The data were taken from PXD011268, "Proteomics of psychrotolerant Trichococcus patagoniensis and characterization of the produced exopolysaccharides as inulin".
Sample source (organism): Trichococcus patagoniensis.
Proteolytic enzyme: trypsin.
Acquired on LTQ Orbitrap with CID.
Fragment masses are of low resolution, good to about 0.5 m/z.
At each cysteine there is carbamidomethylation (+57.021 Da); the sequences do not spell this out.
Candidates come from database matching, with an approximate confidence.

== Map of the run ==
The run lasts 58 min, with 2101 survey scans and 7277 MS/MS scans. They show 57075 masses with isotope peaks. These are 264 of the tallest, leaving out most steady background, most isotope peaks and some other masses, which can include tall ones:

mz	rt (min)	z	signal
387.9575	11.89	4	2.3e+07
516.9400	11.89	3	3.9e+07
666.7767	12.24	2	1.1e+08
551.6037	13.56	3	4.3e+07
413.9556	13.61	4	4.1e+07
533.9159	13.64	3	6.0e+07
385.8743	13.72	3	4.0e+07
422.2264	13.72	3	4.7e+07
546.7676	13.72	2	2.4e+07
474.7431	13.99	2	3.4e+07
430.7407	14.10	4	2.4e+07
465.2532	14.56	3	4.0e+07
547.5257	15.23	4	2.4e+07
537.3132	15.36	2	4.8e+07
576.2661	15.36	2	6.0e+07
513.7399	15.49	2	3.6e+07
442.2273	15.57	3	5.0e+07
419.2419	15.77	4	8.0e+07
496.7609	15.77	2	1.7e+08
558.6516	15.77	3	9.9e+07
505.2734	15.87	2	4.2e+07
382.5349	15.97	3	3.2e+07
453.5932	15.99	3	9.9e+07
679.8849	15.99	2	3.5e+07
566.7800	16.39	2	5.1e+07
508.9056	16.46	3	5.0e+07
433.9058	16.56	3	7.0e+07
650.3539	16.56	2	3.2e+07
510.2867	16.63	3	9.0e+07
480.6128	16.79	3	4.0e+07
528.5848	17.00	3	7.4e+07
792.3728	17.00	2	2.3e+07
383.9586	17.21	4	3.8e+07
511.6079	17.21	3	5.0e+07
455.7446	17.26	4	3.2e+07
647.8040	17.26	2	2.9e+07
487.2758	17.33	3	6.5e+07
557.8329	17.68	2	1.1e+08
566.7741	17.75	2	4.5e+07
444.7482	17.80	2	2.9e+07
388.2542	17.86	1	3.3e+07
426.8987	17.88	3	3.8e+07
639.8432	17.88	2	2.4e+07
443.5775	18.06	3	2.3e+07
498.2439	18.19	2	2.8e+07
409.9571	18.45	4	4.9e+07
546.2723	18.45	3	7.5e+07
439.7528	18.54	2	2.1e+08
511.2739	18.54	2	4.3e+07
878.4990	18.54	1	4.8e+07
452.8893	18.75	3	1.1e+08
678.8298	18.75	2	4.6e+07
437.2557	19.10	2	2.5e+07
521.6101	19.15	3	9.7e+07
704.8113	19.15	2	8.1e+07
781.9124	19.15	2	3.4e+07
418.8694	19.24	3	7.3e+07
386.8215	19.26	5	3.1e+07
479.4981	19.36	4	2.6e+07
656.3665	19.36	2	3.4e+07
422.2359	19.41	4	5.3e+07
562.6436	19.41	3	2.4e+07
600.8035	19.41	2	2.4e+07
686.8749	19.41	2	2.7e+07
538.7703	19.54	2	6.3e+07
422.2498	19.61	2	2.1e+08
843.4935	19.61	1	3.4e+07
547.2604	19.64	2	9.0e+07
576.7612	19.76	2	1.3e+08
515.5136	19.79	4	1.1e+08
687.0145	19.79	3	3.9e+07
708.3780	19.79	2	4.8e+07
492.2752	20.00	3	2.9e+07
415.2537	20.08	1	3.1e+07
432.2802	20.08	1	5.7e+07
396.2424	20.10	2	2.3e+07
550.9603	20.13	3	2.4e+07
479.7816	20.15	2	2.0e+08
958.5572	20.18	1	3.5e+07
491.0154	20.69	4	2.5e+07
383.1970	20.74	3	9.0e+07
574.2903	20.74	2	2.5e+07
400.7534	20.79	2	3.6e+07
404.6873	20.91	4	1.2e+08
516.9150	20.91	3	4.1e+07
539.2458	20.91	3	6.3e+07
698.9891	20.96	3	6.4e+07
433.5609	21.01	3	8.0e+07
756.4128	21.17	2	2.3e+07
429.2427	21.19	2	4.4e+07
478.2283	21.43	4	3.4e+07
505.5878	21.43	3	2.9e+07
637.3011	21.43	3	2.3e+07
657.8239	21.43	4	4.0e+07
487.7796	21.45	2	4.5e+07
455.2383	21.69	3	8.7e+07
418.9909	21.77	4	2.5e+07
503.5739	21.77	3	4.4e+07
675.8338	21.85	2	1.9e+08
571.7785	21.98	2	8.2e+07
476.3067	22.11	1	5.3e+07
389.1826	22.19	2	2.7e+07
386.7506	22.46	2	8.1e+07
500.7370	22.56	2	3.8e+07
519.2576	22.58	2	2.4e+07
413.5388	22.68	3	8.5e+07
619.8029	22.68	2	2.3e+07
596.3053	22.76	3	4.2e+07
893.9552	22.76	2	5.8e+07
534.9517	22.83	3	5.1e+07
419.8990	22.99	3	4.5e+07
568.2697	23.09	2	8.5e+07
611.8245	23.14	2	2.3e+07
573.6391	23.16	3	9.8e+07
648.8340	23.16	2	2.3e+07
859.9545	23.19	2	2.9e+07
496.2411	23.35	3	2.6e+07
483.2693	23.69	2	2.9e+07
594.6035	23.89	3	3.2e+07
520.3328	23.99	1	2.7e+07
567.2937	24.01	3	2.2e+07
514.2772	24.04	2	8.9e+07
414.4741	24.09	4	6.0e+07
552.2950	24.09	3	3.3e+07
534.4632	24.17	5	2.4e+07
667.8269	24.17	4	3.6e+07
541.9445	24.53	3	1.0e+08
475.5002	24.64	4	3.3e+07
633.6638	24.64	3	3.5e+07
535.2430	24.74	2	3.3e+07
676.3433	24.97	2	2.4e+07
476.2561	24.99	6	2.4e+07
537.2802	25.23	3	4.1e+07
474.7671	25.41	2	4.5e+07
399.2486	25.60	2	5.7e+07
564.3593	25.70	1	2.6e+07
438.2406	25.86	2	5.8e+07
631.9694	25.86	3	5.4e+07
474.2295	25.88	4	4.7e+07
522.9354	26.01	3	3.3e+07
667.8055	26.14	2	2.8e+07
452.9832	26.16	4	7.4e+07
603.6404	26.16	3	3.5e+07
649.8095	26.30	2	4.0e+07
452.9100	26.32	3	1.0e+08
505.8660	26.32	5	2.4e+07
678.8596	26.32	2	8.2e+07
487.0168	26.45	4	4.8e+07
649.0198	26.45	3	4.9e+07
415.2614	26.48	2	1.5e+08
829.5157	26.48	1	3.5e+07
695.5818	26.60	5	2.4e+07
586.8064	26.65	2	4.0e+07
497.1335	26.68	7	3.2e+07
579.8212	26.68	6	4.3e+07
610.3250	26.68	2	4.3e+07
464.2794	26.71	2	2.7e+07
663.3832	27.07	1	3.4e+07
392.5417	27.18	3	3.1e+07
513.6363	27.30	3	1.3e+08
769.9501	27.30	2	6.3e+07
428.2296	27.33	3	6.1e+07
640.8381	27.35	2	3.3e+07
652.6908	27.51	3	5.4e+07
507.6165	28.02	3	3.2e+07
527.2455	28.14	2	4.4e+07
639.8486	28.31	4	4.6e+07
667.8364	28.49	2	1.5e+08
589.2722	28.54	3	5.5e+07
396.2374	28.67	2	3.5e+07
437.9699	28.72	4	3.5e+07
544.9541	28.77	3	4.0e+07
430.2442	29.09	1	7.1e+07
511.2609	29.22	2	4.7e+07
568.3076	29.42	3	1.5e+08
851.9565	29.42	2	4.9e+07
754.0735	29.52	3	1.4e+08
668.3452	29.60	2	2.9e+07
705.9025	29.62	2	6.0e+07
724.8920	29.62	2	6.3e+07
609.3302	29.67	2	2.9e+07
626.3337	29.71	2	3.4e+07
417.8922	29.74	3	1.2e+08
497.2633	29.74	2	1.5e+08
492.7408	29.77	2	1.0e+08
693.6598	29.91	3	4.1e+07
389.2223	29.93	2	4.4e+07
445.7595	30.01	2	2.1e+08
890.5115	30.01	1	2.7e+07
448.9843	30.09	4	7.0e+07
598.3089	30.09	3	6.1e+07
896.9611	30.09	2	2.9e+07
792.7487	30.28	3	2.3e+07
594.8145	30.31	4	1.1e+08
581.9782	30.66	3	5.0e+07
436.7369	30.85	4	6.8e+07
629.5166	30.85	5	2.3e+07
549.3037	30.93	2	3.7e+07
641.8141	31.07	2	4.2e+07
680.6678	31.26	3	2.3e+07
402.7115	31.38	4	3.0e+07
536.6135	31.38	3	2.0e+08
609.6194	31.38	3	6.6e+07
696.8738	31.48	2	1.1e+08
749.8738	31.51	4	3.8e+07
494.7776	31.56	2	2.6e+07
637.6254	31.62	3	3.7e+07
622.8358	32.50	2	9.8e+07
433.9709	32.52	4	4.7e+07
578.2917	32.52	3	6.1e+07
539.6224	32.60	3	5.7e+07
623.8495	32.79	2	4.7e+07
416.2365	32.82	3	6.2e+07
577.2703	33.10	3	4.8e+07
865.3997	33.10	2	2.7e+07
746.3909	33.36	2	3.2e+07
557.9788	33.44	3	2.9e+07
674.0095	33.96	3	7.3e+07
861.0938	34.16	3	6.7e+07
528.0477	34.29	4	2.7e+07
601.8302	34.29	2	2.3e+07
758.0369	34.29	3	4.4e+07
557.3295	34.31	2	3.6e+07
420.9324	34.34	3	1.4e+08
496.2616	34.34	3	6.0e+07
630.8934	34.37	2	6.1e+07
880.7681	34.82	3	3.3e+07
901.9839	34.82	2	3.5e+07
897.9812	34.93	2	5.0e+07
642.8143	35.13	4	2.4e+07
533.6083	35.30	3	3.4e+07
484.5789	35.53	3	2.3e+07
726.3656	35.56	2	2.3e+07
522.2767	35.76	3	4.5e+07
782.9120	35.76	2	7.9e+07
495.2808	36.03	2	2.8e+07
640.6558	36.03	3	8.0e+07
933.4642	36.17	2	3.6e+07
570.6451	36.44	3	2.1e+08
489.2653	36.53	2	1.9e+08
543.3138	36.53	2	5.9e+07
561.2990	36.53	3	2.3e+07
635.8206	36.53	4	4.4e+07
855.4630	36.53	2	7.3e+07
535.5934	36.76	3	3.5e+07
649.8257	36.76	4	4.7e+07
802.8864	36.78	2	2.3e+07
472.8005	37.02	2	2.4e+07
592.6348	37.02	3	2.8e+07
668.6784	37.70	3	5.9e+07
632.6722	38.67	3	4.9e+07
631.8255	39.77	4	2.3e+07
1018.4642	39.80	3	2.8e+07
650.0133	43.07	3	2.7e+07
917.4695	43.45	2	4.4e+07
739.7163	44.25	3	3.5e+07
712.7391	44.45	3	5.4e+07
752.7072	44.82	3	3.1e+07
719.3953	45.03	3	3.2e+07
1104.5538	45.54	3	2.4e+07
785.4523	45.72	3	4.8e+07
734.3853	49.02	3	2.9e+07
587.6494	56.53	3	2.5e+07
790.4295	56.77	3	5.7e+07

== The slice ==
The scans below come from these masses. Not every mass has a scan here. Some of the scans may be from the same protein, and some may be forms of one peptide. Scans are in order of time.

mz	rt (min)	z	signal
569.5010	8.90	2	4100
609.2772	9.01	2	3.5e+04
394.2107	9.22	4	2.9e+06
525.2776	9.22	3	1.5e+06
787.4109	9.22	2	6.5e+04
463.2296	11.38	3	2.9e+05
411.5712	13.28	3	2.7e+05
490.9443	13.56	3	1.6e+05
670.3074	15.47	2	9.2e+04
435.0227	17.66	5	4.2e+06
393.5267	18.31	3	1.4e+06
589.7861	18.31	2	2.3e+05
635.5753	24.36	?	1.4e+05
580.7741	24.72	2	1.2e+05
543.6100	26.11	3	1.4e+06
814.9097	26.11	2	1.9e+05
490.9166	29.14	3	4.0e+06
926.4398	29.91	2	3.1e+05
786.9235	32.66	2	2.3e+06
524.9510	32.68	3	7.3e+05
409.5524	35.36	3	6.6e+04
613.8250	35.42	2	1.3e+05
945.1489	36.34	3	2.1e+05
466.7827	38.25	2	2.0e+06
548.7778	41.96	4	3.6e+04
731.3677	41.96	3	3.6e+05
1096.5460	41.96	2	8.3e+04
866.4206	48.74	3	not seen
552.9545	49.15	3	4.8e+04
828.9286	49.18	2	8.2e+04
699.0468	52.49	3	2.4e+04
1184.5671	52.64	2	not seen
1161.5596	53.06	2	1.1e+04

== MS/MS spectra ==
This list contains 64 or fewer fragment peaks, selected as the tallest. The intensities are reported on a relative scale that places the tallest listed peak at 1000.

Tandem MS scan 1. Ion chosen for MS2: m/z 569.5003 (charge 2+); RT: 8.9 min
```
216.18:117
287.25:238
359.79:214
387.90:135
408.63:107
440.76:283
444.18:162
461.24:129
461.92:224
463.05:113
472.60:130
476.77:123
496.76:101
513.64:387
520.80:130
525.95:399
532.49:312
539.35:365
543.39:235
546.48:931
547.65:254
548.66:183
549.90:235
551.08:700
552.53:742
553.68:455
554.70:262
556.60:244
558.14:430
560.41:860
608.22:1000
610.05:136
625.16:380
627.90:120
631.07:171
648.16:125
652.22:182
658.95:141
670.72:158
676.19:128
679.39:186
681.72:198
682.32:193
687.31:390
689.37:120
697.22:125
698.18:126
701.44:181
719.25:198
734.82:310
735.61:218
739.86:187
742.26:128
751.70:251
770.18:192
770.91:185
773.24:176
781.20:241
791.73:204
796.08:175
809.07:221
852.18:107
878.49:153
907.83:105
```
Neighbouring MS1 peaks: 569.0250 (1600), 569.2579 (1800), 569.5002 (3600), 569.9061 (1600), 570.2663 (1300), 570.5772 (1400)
What each peak is: nothing assigned
Assignment: unidentified

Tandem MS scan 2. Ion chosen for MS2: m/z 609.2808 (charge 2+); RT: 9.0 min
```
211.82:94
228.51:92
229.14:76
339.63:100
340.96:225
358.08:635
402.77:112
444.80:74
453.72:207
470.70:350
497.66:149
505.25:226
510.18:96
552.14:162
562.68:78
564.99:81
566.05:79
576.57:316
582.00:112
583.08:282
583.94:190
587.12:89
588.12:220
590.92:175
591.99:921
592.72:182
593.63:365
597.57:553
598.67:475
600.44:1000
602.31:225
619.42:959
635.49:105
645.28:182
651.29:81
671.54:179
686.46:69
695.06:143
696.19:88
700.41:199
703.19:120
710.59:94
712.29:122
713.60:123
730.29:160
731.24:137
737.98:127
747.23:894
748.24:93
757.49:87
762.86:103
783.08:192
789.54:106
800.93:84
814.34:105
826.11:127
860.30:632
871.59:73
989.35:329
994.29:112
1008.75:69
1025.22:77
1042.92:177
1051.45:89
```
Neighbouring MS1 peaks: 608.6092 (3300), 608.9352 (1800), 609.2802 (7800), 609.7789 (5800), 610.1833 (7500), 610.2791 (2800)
What each peak is: 229.14 = b2; 340.96 = b3-NH3; 358.08 = b3; 505.25 = y4; 600.44 = p-H2O++; 730.29 = y6-NH3; 747.23 = y6; 748.24 = y6 isotope; 860.30 = y7; 989.35 = y8; 1025.22 = b9-H2O
Assignment: NNELQNSNER
Confidence: very high, 99%

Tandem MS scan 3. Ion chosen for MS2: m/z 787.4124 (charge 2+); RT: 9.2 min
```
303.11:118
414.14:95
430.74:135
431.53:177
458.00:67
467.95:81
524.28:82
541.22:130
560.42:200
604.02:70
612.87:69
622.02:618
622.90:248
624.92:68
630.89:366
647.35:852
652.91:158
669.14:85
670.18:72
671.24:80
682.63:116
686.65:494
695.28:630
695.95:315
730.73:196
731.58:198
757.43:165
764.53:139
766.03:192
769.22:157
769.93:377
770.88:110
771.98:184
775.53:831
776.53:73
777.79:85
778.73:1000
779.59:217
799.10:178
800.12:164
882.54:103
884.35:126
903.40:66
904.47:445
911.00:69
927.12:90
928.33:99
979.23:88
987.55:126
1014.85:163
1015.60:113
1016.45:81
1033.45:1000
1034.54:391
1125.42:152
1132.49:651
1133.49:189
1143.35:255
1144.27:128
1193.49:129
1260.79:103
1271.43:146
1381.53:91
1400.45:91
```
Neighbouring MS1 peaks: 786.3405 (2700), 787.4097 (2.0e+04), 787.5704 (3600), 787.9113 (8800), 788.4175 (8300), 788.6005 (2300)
What each peak is: 303.11 = y2; 414.14 = a4 or y3-NH3; 524.28 = b5-NH3; 541.22 = b5; 560.42 = y4; 630.89 = y10++; 647.35 = y5; 695.28 = y11++; 757.43 = y6-H2O; 775.53 = y6; 776.53 = y6 isotope; 778.73 = p-H2O++; 904.47 = y7; 1015.60 = y8-H2O; 1016.45 = y8-H2O isotope; 1033.45 = y8; 1034.54 = y8 isotope; 1125.42 = b10-H2O; 1132.49 = y9; 1133.49 = y9 isotope; 1143.35 = b10; 1144.27 = b10 isotope; 1260.79 = y10; 1381.53 = b12-H2O
Assignment: LAEQVEEKSEKQR
Confidence: very high, 99%

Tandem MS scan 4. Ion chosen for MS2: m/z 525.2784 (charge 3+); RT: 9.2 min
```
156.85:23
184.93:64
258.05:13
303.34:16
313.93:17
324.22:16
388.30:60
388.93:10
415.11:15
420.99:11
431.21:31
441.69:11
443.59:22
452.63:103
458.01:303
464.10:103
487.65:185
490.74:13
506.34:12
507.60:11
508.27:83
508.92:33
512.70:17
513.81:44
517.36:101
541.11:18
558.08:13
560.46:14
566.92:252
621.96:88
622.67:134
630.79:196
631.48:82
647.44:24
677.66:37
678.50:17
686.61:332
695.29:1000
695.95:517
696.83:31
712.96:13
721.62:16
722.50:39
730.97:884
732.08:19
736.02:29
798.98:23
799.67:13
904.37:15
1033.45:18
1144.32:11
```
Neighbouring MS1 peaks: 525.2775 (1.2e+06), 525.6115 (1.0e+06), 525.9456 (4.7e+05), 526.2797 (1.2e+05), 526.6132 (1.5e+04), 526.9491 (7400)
The same neutral mass as scan 3, at another charge and at about the same time. The peaks in common include scan 3's y5, y10++ and y11++.
What each peak is: 184.93 = b2; 388.30 = y6++; 431.21 = y3; 443.59 = y7-H2O++; 452.63 = y7++; 458.01 = y11-H2O+++; 464.10 = y11+++ or b8++; 487.65 = y12+++; 517.36 = y8++; 566.92 = y9++; 621.96 = y10-H2O++; 630.79 = y10++; 647.44 = y5; 695.29 = y11++; 730.97 = y12++
Assignment: LAEQVEEKSEKQR
Confidence: very high, 99%

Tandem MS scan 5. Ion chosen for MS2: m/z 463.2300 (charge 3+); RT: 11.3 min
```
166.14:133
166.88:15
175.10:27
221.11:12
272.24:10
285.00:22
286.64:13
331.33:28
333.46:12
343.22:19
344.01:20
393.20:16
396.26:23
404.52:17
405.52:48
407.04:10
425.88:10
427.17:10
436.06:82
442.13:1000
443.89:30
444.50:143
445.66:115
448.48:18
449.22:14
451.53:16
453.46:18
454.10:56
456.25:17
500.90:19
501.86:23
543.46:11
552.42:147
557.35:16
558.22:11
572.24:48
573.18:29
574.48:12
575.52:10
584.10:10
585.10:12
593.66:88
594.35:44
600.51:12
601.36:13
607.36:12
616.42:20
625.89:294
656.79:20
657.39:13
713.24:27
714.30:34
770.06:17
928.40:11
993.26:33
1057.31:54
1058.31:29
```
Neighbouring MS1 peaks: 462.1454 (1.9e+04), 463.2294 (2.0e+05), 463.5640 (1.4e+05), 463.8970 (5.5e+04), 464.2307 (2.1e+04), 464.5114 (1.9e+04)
What each peak is: 166.14 = y2++; 175.10 = y1; 285.00 = b2; 331.33 = y2; 436.06 = y8-NH3++; 444.50 = y8++; 501.86 = y9++; 552.42 = y10++; 625.89 = y11++; 714.30 = y6-NH3; 1057.31 = b10; 1058.31 = b10 isotope
Assignment: HM[Oxidation]TDGVLATDRR
Confidence: very high, 99%

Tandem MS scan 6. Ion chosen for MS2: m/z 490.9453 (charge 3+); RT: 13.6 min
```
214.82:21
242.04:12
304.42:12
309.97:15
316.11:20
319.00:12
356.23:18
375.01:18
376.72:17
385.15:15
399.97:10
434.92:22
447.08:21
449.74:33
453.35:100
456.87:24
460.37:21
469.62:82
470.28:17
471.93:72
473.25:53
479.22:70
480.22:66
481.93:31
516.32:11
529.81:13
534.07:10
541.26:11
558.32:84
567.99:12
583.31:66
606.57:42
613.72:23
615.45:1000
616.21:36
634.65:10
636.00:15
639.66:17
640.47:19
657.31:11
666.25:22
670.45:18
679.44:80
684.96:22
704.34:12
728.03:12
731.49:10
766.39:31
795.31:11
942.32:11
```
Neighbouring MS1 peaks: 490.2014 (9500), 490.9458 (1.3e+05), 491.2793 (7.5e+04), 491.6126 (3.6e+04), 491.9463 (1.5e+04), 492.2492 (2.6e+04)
What each peak is: 453.35 = y12+++; 558.32 = y10++; 615.45 = y11++; 679.44 = y12++
Assignment: IKNGVVRPGDM[Oxidation]IR
Confidence: very high, 98%

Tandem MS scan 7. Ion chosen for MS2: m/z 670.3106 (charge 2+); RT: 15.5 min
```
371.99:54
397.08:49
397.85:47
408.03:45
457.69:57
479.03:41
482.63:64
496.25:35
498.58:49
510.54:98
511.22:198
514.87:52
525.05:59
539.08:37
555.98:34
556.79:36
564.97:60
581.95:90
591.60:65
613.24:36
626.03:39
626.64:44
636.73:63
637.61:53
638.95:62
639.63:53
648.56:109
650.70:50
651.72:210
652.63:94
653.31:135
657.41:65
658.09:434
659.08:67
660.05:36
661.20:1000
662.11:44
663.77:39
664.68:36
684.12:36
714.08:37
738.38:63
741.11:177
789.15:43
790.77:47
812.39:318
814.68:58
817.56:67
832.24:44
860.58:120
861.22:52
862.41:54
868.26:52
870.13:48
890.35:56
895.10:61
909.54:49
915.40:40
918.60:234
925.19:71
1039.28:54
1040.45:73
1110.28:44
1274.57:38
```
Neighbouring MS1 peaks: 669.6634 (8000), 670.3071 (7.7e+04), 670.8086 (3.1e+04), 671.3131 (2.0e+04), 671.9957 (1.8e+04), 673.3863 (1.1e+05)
What each peak is: 397.08 = b4-H2O; 511.22 = b5-NH3 or y10-H2O++; 581.95 = b6-NH3; 626.03 = y6; 661.20 = p-H2O++; 714.08 = b7; 741.11 = y7; 812.39 = y8; 868.26 = b9-H2O; 925.19 = y9; 1039.28 = y10; 1110.28 = y11
Assignment: QTANIADGDYSGK
Confidence: moderate, 80%

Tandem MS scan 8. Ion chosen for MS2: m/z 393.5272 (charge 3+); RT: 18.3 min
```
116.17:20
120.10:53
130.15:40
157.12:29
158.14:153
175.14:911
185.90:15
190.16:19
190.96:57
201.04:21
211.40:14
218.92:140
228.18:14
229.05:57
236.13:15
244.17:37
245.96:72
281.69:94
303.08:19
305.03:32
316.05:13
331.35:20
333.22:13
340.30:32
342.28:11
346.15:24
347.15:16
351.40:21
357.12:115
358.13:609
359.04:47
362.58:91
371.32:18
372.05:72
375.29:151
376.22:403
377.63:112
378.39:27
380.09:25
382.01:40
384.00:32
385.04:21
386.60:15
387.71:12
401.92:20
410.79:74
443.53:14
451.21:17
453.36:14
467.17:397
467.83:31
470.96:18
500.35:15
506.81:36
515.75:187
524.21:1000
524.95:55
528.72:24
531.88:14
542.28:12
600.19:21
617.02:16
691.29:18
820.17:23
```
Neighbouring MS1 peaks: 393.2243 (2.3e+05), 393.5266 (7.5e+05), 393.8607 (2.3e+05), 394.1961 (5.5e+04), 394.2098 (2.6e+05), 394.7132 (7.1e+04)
What each peak is: 158.14 = y1-NH3; 175.14 = y1; 229.05 = b2-NH3; 245.96 = b2; 281.69 = y4++; 346.15 = y5++; 410.79 = y6++; 467.17 = y7++; 515.75 = y8-NH3++ or y8-H2O++; 524.21 = y8++; 600.19 = b5-NH3; 820.17 = y6
Assignment: MNLEEMKQR
Confidence: very high, 99%

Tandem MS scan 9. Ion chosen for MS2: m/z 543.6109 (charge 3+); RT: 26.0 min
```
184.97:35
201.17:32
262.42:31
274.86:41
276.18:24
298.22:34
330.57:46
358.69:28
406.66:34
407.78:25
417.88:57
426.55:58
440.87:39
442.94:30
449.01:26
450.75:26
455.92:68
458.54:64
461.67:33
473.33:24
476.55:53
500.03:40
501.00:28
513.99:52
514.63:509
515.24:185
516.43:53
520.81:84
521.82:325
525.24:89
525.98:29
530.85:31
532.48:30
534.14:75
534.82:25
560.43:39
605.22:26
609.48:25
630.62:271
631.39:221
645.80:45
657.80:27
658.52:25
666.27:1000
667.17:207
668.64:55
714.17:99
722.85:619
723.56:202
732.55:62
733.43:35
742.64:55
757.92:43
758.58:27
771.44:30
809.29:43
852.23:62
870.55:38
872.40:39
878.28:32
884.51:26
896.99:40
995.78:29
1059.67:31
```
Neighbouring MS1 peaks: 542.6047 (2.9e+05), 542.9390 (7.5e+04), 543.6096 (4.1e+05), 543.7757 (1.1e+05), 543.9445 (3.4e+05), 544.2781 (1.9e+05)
What each peak is: 276.18 = y2; 298.22 = b3; 514.63 = y14+++; 521.82 = y9-H2O++; 530.85 = y9++; 605.22 = y6; 630.62 = y11++; 666.27 = y12++; 722.85 = y13++; 771.44 = y14++
Assignment: SPIASLYYEGSKGEK
Confidence: very high, 99%

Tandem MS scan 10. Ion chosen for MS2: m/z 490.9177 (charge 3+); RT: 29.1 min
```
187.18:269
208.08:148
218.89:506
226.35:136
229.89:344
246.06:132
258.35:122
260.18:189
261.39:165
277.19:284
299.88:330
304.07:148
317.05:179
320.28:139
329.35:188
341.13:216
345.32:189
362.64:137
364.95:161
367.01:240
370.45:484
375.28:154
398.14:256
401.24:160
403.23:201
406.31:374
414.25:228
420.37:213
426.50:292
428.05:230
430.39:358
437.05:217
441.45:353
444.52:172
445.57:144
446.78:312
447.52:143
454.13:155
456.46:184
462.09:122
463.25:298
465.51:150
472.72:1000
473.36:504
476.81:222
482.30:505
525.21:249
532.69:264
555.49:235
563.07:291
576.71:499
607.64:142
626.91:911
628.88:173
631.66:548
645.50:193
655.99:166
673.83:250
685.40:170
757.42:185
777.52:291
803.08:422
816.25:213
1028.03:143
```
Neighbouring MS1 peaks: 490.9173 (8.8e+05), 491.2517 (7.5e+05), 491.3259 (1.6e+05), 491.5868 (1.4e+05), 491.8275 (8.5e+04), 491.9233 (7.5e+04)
What each peak is: nothing assigned
Assignment: unidentified

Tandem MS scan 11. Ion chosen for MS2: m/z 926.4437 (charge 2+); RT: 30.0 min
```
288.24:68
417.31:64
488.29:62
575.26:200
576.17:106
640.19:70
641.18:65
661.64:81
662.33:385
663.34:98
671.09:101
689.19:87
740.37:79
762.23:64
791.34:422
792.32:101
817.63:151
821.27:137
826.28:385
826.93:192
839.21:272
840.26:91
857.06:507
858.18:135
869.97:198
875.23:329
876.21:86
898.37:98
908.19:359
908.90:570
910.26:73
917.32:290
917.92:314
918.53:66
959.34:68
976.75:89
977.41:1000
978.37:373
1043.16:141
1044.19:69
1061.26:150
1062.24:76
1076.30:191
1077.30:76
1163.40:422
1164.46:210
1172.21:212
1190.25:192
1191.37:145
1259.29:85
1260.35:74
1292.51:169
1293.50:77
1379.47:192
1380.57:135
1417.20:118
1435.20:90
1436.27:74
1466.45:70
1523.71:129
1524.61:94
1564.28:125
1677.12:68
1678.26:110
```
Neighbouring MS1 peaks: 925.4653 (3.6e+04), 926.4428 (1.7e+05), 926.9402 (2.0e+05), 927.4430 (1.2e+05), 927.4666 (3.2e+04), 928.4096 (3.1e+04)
What each peak is: 288.24 = y2; 417.31 = y3; 488.29 = y4; 575.26 = y5; 662.33 = y6; 663.34 = y6 isotope; 671.09 = b7-H2O; 689.19 = b7; 762.23 = y14++; 791.34 = y7; 792.32 = y7 isotope; 826.28 = y15++; 869.97 = y16++; 875.23 = b9; 876.21 = b9 isotope; 917.32 = p-H2O++; 959.34 = y8-H2O; 977.41 = y8; 978.37 = y8 isotope; 1061.26 = b10; 1062.24 = b10 isotope; 1076.30 = y9; 1077.30 = y9 isotope; 1163.40 = y10; 1164.46 = y10 isotope; 1190.25 = b11; 1191.37 = b11 isotope; 1259.29 = b12-H2O; 1292.51 = y11; 1293.50 = y11 isotope; 1379.47 = y12; 1380.57 = y12 isotope; 1466.45 = y13; 1523.71 = y14; 1524.61 = y14 isotope; 1564.28 = b15
Assignment: ISQGSSESVWESSAELR
Confidence: very high, 99%

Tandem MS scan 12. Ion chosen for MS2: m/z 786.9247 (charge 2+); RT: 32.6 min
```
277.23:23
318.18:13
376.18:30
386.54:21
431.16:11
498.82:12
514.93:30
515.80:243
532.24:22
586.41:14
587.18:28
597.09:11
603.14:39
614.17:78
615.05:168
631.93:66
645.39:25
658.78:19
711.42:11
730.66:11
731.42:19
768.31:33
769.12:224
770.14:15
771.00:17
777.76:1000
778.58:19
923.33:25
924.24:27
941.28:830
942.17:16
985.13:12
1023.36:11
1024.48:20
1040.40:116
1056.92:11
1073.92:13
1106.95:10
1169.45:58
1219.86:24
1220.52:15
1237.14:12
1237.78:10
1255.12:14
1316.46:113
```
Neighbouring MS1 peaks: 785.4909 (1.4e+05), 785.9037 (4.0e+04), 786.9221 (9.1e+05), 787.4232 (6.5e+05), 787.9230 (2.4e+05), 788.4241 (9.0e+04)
What each peak is: 376.18 = a3; 515.80 = b4-NH3; 532.24 = y5; 603.14 = y6; 614.17 = b5-H2O; 615.05 = b5-NH3; 631.93 = b5; 777.76 = p-H2O++; 923.33 = y9-H2O; 924.24 = y9-NH3; 941.28 = y9; 942.17 = y9 isotope; 1024.48 = b9-NH3; 1040.40 = y10; 1169.45 = y11; 1316.46 = y12
Assignment: QQFEVPIQATIGNK
Confidence: very high, 99%

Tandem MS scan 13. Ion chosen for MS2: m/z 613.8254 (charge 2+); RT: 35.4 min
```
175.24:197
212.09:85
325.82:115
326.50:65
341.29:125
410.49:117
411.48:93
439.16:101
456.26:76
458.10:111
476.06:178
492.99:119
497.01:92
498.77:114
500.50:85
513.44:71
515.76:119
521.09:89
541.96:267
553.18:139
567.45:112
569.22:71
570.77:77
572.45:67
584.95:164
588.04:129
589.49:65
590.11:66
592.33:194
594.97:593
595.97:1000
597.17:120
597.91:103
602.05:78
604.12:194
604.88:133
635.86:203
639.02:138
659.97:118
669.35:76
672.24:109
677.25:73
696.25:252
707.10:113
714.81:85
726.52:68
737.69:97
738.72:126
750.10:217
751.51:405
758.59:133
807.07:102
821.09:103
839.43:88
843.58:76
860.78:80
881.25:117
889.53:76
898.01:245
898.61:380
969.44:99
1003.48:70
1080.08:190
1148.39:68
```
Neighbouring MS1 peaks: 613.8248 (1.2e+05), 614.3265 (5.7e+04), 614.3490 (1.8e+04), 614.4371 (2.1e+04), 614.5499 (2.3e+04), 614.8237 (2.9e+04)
What each peak is: 458.10 = b5-H2O; 476.06 = b5; 588.04 = y5; 639.02 = b6; 750.10 = b7-H2O; 751.51 = y6; 821.09 = b8-H2O; 881.25 = y7-NH3; 898.61 = y7; 969.44 = y8
Assignment: GSLAFYEALQK
Confidence: very high, 99%

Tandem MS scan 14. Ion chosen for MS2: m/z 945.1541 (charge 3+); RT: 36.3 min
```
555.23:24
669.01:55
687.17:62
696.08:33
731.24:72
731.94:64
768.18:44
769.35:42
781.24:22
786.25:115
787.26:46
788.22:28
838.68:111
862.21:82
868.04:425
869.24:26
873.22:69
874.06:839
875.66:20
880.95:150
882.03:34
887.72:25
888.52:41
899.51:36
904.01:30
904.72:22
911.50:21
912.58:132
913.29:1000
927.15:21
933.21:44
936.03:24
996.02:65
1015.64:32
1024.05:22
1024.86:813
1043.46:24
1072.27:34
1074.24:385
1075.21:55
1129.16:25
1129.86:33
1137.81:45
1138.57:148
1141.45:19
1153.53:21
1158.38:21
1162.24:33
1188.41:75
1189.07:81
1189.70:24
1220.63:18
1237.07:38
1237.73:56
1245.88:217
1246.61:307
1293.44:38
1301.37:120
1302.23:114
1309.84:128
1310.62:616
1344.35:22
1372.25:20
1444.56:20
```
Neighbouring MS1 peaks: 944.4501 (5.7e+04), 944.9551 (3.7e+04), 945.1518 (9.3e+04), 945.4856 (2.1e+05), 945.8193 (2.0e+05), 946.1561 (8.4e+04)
What each peak is: 696.08 = y13++; 786.25 = b7; 787.26 = b7 isotope; 838.68 = y16++; 874.06 = y25+++; 996.02 = y19++; 1024.86 = y20++; 1074.24 = y21++; 1138.57 = y22++; 1189.07 = y23++; 1246.61 = y24++; 1301.37 = y25-H2O++; 1310.62 = y25++; 1344.35 = b26++
Assignment: TIQDTQVGDTVTLANNPASEALAGYRK
Confidence: very high, 99%

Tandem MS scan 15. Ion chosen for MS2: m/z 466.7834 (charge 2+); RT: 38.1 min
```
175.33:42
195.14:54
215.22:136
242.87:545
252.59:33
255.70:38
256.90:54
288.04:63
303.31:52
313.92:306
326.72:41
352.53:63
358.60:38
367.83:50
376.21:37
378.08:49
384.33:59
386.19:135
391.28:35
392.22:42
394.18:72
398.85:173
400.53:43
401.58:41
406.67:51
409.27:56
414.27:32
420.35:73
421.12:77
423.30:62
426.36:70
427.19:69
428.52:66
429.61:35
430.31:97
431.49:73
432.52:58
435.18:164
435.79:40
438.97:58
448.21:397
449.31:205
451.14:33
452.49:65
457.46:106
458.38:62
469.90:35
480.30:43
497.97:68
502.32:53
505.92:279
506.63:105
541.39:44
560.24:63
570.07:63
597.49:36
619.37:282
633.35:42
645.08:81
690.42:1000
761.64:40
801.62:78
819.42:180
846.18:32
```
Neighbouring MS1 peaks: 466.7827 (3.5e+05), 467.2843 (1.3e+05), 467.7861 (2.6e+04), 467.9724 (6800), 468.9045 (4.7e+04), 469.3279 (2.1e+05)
What each peak is: 215.22 = a2; 242.87 = b2; 288.04 = y2; 313.92 = b3; 435.18 = y3; 457.46 = p-H2O++; 480.30 = b5-H2O; 619.37 = y5; 645.08 = b6; 690.42 = y6; 819.42 = y7
Assignment: IEALAFIR
Confidence: very high, 99%

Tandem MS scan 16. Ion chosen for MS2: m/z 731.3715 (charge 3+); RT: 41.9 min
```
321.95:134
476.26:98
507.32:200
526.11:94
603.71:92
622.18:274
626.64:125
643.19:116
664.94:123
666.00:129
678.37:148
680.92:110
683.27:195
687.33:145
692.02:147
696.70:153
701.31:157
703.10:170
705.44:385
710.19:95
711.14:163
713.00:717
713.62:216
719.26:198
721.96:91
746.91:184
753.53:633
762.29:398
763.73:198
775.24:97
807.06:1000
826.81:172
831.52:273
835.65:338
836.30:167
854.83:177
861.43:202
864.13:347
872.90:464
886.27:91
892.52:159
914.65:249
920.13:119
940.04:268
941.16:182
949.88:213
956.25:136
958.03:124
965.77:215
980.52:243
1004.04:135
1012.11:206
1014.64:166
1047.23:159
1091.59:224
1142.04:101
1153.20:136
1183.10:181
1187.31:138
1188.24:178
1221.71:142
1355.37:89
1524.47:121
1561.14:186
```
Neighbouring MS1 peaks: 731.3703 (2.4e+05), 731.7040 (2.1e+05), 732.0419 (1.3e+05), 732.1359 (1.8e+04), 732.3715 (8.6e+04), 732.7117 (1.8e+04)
What each peak is: 603.71 = y11++; 622.18 = b11++; 807.06 = b15++; 835.65 = b16++; 872.90 = y16-H2O++; 892.52 = b17++; 949.88 = b18++; 1004.04 = y18++; 1014.64 = b19-H2O++
Assignment: NAEDAERISQELSVAGIDFK
Confidence: high, 90%

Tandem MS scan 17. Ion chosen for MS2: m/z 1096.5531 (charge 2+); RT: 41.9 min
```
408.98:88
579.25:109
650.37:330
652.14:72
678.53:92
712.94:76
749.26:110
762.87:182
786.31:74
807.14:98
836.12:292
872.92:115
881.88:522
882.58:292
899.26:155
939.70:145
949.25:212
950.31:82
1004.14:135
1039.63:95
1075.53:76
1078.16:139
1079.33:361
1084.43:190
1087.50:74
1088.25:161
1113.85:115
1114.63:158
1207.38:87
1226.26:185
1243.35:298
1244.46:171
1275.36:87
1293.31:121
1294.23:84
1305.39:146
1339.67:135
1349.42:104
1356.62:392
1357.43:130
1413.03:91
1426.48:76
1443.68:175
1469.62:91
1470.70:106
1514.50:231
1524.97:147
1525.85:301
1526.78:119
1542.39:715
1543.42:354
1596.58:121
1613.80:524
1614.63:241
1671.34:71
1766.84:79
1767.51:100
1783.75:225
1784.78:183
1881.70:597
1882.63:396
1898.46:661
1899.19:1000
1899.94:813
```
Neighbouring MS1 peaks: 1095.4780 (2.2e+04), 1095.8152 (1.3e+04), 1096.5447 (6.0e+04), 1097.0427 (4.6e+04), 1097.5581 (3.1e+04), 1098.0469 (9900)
What each peak is: 408.98 = y3; 579.25 = y5; 650.37 = y6; 749.26 = y7; 786.31 = b7; 836.12 = y8 or b16++; 872.92 = y16-H2O++; 881.88 = y16++; 899.26 = b8; 939.70 = y17++; 949.25 = y9; 950.31 = y9 isotope; 1004.14 = y18++; 1039.63 = y19++; 1087.50 = p-H2O++; 1088.25 = p-NH3++; 1114.63 = b10; 1243.35 = b11; 1244.46 = b11 isotope; 1293.31 = y12; 1294.23 = y12 isotope; 1356.62 = b12; 1357.43 = b12 isotope; 1426.48 = b13-NH3; 1443.68 = b13; 1542.39 = b14; 1543.42 = b14 isotope; 1596.58 = b15-NH3; 1613.80 = b15; 1614.63 = b15 isotope; 1766.84 = b17-NH3; 1783.75 = b17; 1784.78 = b17 isotope; 1881.70 = b18-NH3; 1882.63 = b18-NH3 isotope
Assignment: NAEDAERISQELSVAGIDFK
Confidence: very high, 99%

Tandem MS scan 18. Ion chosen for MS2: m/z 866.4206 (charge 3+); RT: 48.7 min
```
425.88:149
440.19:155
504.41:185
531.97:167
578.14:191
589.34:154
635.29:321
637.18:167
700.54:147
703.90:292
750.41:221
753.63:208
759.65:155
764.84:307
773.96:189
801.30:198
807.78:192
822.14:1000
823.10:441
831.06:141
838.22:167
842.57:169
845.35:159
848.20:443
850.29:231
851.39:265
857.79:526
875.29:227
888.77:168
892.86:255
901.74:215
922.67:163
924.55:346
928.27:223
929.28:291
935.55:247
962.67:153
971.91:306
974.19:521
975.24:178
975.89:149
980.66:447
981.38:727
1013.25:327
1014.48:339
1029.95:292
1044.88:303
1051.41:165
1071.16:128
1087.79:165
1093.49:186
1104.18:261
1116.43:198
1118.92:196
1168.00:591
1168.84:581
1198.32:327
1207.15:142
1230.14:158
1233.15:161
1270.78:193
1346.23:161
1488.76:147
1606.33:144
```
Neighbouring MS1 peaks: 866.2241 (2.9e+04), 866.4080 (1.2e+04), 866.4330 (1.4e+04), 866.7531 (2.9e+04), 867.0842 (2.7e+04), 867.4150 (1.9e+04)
What each peak is: 635.29 = y11++; 637.18 = y5; 700.54 = b13++; 750.41 = y6; 764.84 = b14-H2O++; 773.96 = b14++; 822.14 = b22+++; 875.29 = b8 or b16++; 924.55 = b17++; 975.89 = y17++; 981.38 = b18++; 1044.88 = b19++; 1051.41 = y9; 1168.00 = b21++; 1198.32 = y10
Assignment: M[Oxidation]KQVGSVEVPQEAFMAVLKMDED
Confidence: very high, 99%

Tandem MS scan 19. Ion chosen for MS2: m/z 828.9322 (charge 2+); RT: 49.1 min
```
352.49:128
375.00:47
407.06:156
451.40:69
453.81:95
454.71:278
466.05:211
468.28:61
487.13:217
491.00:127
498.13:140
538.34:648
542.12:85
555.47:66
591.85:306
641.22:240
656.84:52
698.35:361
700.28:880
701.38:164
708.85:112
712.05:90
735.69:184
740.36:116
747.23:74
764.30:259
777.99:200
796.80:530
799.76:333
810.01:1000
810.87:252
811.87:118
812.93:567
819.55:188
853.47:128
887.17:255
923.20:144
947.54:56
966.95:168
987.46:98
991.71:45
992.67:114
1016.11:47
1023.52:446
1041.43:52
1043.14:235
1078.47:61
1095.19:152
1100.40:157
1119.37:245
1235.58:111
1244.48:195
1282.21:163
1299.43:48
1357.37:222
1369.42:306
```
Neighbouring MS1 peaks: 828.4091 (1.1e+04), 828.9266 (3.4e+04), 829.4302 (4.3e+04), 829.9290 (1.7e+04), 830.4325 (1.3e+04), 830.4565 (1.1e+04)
What each peak is: 375.00 = y3; 538.34 = y4; 542.12 = b5; 735.69 = y12++; 819.55 = p-H2O++; 887.17 = y7; 1119.37 = b10; 1244.48 = y10; 1357.37 = y11; 1369.42 = b12
Assignment: SVLLEDLDAYYSLR
Confidence: very high, 99%

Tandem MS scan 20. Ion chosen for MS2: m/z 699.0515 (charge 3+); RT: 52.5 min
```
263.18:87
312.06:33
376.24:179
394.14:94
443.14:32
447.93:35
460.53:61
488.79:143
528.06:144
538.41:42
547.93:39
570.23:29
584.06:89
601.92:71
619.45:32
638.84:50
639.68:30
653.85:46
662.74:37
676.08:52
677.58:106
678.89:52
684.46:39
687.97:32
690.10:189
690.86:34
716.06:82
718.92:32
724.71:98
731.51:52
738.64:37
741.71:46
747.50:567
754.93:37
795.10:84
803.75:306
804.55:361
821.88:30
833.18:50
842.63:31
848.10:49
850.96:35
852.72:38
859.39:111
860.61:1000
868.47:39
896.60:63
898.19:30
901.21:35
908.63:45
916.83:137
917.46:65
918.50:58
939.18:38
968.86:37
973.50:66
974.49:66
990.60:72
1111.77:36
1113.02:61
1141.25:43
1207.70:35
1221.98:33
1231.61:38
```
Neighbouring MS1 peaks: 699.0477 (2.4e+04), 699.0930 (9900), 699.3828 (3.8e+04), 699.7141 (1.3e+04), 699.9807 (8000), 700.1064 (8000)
What each peak is: 263.18 = b2; 312.06 = y2; 376.24 = b3; 394.14 = y3-NH3; 528.06 = b10-H2O++; 619.45 = y5-H2O; 677.58 = b13-H2O++; 724.71 = y6; 747.50 = y14++; 795.10 = y15-H2O++; 803.75 = y15++; 860.61 = y16++; 908.63 = y8; 916.83 = y17++; 973.50 = b9
Assignment: M[Oxidation]DILLNGEAVDALSLIVHR
Confidence: very high, 99%

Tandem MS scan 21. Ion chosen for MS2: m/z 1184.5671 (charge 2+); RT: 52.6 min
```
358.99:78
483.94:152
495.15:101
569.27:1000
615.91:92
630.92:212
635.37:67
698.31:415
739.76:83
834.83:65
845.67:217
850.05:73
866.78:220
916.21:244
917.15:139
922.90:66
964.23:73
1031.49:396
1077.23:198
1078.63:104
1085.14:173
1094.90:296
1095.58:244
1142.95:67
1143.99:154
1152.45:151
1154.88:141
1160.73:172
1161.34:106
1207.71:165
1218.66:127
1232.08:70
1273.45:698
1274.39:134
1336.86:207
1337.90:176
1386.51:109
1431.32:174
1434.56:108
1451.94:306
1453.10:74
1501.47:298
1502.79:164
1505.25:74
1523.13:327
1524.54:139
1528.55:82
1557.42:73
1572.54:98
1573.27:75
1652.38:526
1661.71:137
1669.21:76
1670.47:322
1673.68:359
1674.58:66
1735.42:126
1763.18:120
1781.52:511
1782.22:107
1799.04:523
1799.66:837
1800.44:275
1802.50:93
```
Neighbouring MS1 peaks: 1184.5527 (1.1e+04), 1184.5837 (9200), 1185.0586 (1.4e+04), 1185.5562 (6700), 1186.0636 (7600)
What each peak is: 358.99 = y3; 569.27 = y5; 698.31 = y6; 850.05 = b8-NH3; 916.21 = y8; 917.15 = y8 isotope; 964.23 = b9-H2O; 1031.49 = y9; 1077.23 = b10-H2O; 1160.73 = y10; 1273.45 = y11; 1274.39 = y11 isotope; 1386.51 = y12; 1434.56 = b13-H2O; 1501.47 = y13; 1572.54 = y14; 1670.47 = b15; 1673.68 = y15; 1674.58 = y15 isotope; 1781.52 = b16-H2O; 1799.66 = b16
Assignment: AM[Oxidation]EEAM[Oxidation]TADILEDAFEPIIAR
Confidence: very high, 99%

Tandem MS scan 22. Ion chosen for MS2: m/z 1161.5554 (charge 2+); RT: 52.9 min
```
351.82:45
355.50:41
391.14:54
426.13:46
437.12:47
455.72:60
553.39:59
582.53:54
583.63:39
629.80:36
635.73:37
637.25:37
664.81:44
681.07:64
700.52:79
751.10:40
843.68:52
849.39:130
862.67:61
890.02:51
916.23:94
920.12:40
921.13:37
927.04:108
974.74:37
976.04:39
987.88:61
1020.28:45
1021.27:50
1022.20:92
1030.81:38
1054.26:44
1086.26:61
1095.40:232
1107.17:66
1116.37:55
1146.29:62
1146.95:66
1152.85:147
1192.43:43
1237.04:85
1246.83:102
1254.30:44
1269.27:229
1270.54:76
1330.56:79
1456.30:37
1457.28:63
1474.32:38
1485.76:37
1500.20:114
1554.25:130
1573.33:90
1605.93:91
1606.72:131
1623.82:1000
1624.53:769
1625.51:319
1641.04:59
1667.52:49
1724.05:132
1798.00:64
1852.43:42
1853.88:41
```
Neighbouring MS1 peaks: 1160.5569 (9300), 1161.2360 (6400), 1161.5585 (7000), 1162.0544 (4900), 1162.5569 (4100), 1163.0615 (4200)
What each peak is: 637.25 = y5; 849.39 = y7; 976.04 = y17++; 1095.40 = b20++; 1152.85 = p-H2O++; 1269.27 = y11; 1606.72 = y14-NH3; 1623.82 = y14
Assignment: QVGSVEVPQEAFMAVLKMDED
Confidence: high, 90%

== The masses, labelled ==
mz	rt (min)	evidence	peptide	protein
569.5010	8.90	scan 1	unlabelled	-
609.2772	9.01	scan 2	NNELQNSNER	DNA helicase-2/ATP-dependent DNA helicase PcrA (A0A2T5IHK1)
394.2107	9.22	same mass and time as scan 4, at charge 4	LAEQVEEKSEKQR	DNA helicase-2/ATP-dependent DNA helicase PcrA (A0A2T5IHK1)
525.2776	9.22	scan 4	LAEQVEEKSEKQR	DNA helicase-2/ATP-dependent DNA helicase PcrA (A0A2T5IHK1)
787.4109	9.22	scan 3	LAEQVEEKSEKQR	DNA helicase-2/ATP-dependent DNA helicase PcrA (A0A2T5IHK1)
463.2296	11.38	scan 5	HM[Oxidation]TDGVLATDRR	histidine kinase (A0A2T5IF41)
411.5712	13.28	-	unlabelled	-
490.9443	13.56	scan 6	IKNGVVRPGDM[Oxidation]IR	lepA
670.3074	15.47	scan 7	QTANIADGDYSGK (uncertain)	histidine kinase (A0A2T5IF41), if the peptide is right
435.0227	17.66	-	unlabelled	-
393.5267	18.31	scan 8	MNLEEMKQR	lepA
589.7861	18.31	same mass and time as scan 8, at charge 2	MNLEEMKQR	lepA
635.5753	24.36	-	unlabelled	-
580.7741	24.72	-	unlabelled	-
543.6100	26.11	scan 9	SPIASLYYEGSKGEK	DNA helicase-2/ATP-dependent DNA helicase PcrA (A0A2T5IHK1)
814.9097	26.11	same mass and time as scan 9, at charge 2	SPIASLYYEGSKGEK	DNA helicase-2/ATP-dependent DNA helicase PcrA (A0A2T5IHK1)
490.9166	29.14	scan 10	unlabelled	-
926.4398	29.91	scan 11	ISQGSSESVWESSAELR	DNA helicase-2/ATP-dependent DNA helicase PcrA (A0A2T5IHK1)
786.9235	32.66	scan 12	QQFEVPIQATIGNK	lepA
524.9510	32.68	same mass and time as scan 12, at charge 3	QQFEVPIQATIGNK	lepA
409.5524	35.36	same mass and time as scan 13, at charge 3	GSLAFYEALQK	DNA helicase-2/ATP-dependent DNA helicase PcrA (A0A2T5IHK1)
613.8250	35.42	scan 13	GSLAFYEALQK	DNA helicase-2/ATP-dependent DNA helicase PcrA (A0A2T5IHK1)
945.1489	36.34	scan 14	TIQDTQVGDTVTLANNPASEALAGYRK	lepA
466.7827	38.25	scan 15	IEALAFIR	DNA helicase-2/ATP-dependent DNA helicase PcrA (A0A2T5IHK1)
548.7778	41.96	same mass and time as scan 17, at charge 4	NAEDAERISQELSVAGIDFK	DNA helicase-2/ATP-dependent DNA helicase PcrA (A0A2T5IHK1)
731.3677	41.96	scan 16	NAEDAERISQELSVAGIDFK	DNA helicase-2/ATP-dependent DNA helicase PcrA (A0A2T5IHK1)
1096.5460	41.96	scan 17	NAEDAERISQELSVAGIDFK	DNA helicase-2/ATP-dependent DNA helicase PcrA (A0A2T5IHK1)
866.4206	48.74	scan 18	M[Oxidation]KQVGSVEVPQEAFMAVLKMDED	lepA
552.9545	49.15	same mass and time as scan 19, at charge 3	SVLLEDLDAYYSLR	DNA helicase-2/ATP-dependent DNA helicase PcrA (A0A2T5IHK1)
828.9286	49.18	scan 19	SVLLEDLDAYYSLR	DNA helicase-2/ATP-dependent DNA helicase PcrA (A0A2T5IHK1)
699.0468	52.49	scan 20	M[Oxidation]DILLNGEAVDALSLIVHR	lepA
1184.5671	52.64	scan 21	AM[Oxidation]EEAM[Oxidation]TADILEDAFEPIIAR	DNA helicase-2/ATP-dependent DNA helicase PcrA (A0A2T5IHK1)
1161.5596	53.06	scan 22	QVGSVEVPQEAFMAVLKMDED	lepA

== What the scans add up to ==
- Scans 2, 3, 4, 9, 11, 13, 15, 16, 17, 19 and 21: 9 peptides of DNA helicase-2/ATP-dependent DNA helicase PcrA (C8U37_11446, A0A2T5IHK1). These scans cover residues 26-38, 49-65, 75-84, 131-145, 315-325, 418-446, 489-502 and 645-664 of its 747 residues.
- Scans 6, 8, 12, 14, 18, 20 and 22: 7 peptides of Elongation factor 4 (lepA, A0A2T5ILN8). These scans cover residues 1-9, 221-233, 273-299, 493-511, 532-545 and 585-607 of its 607 residues.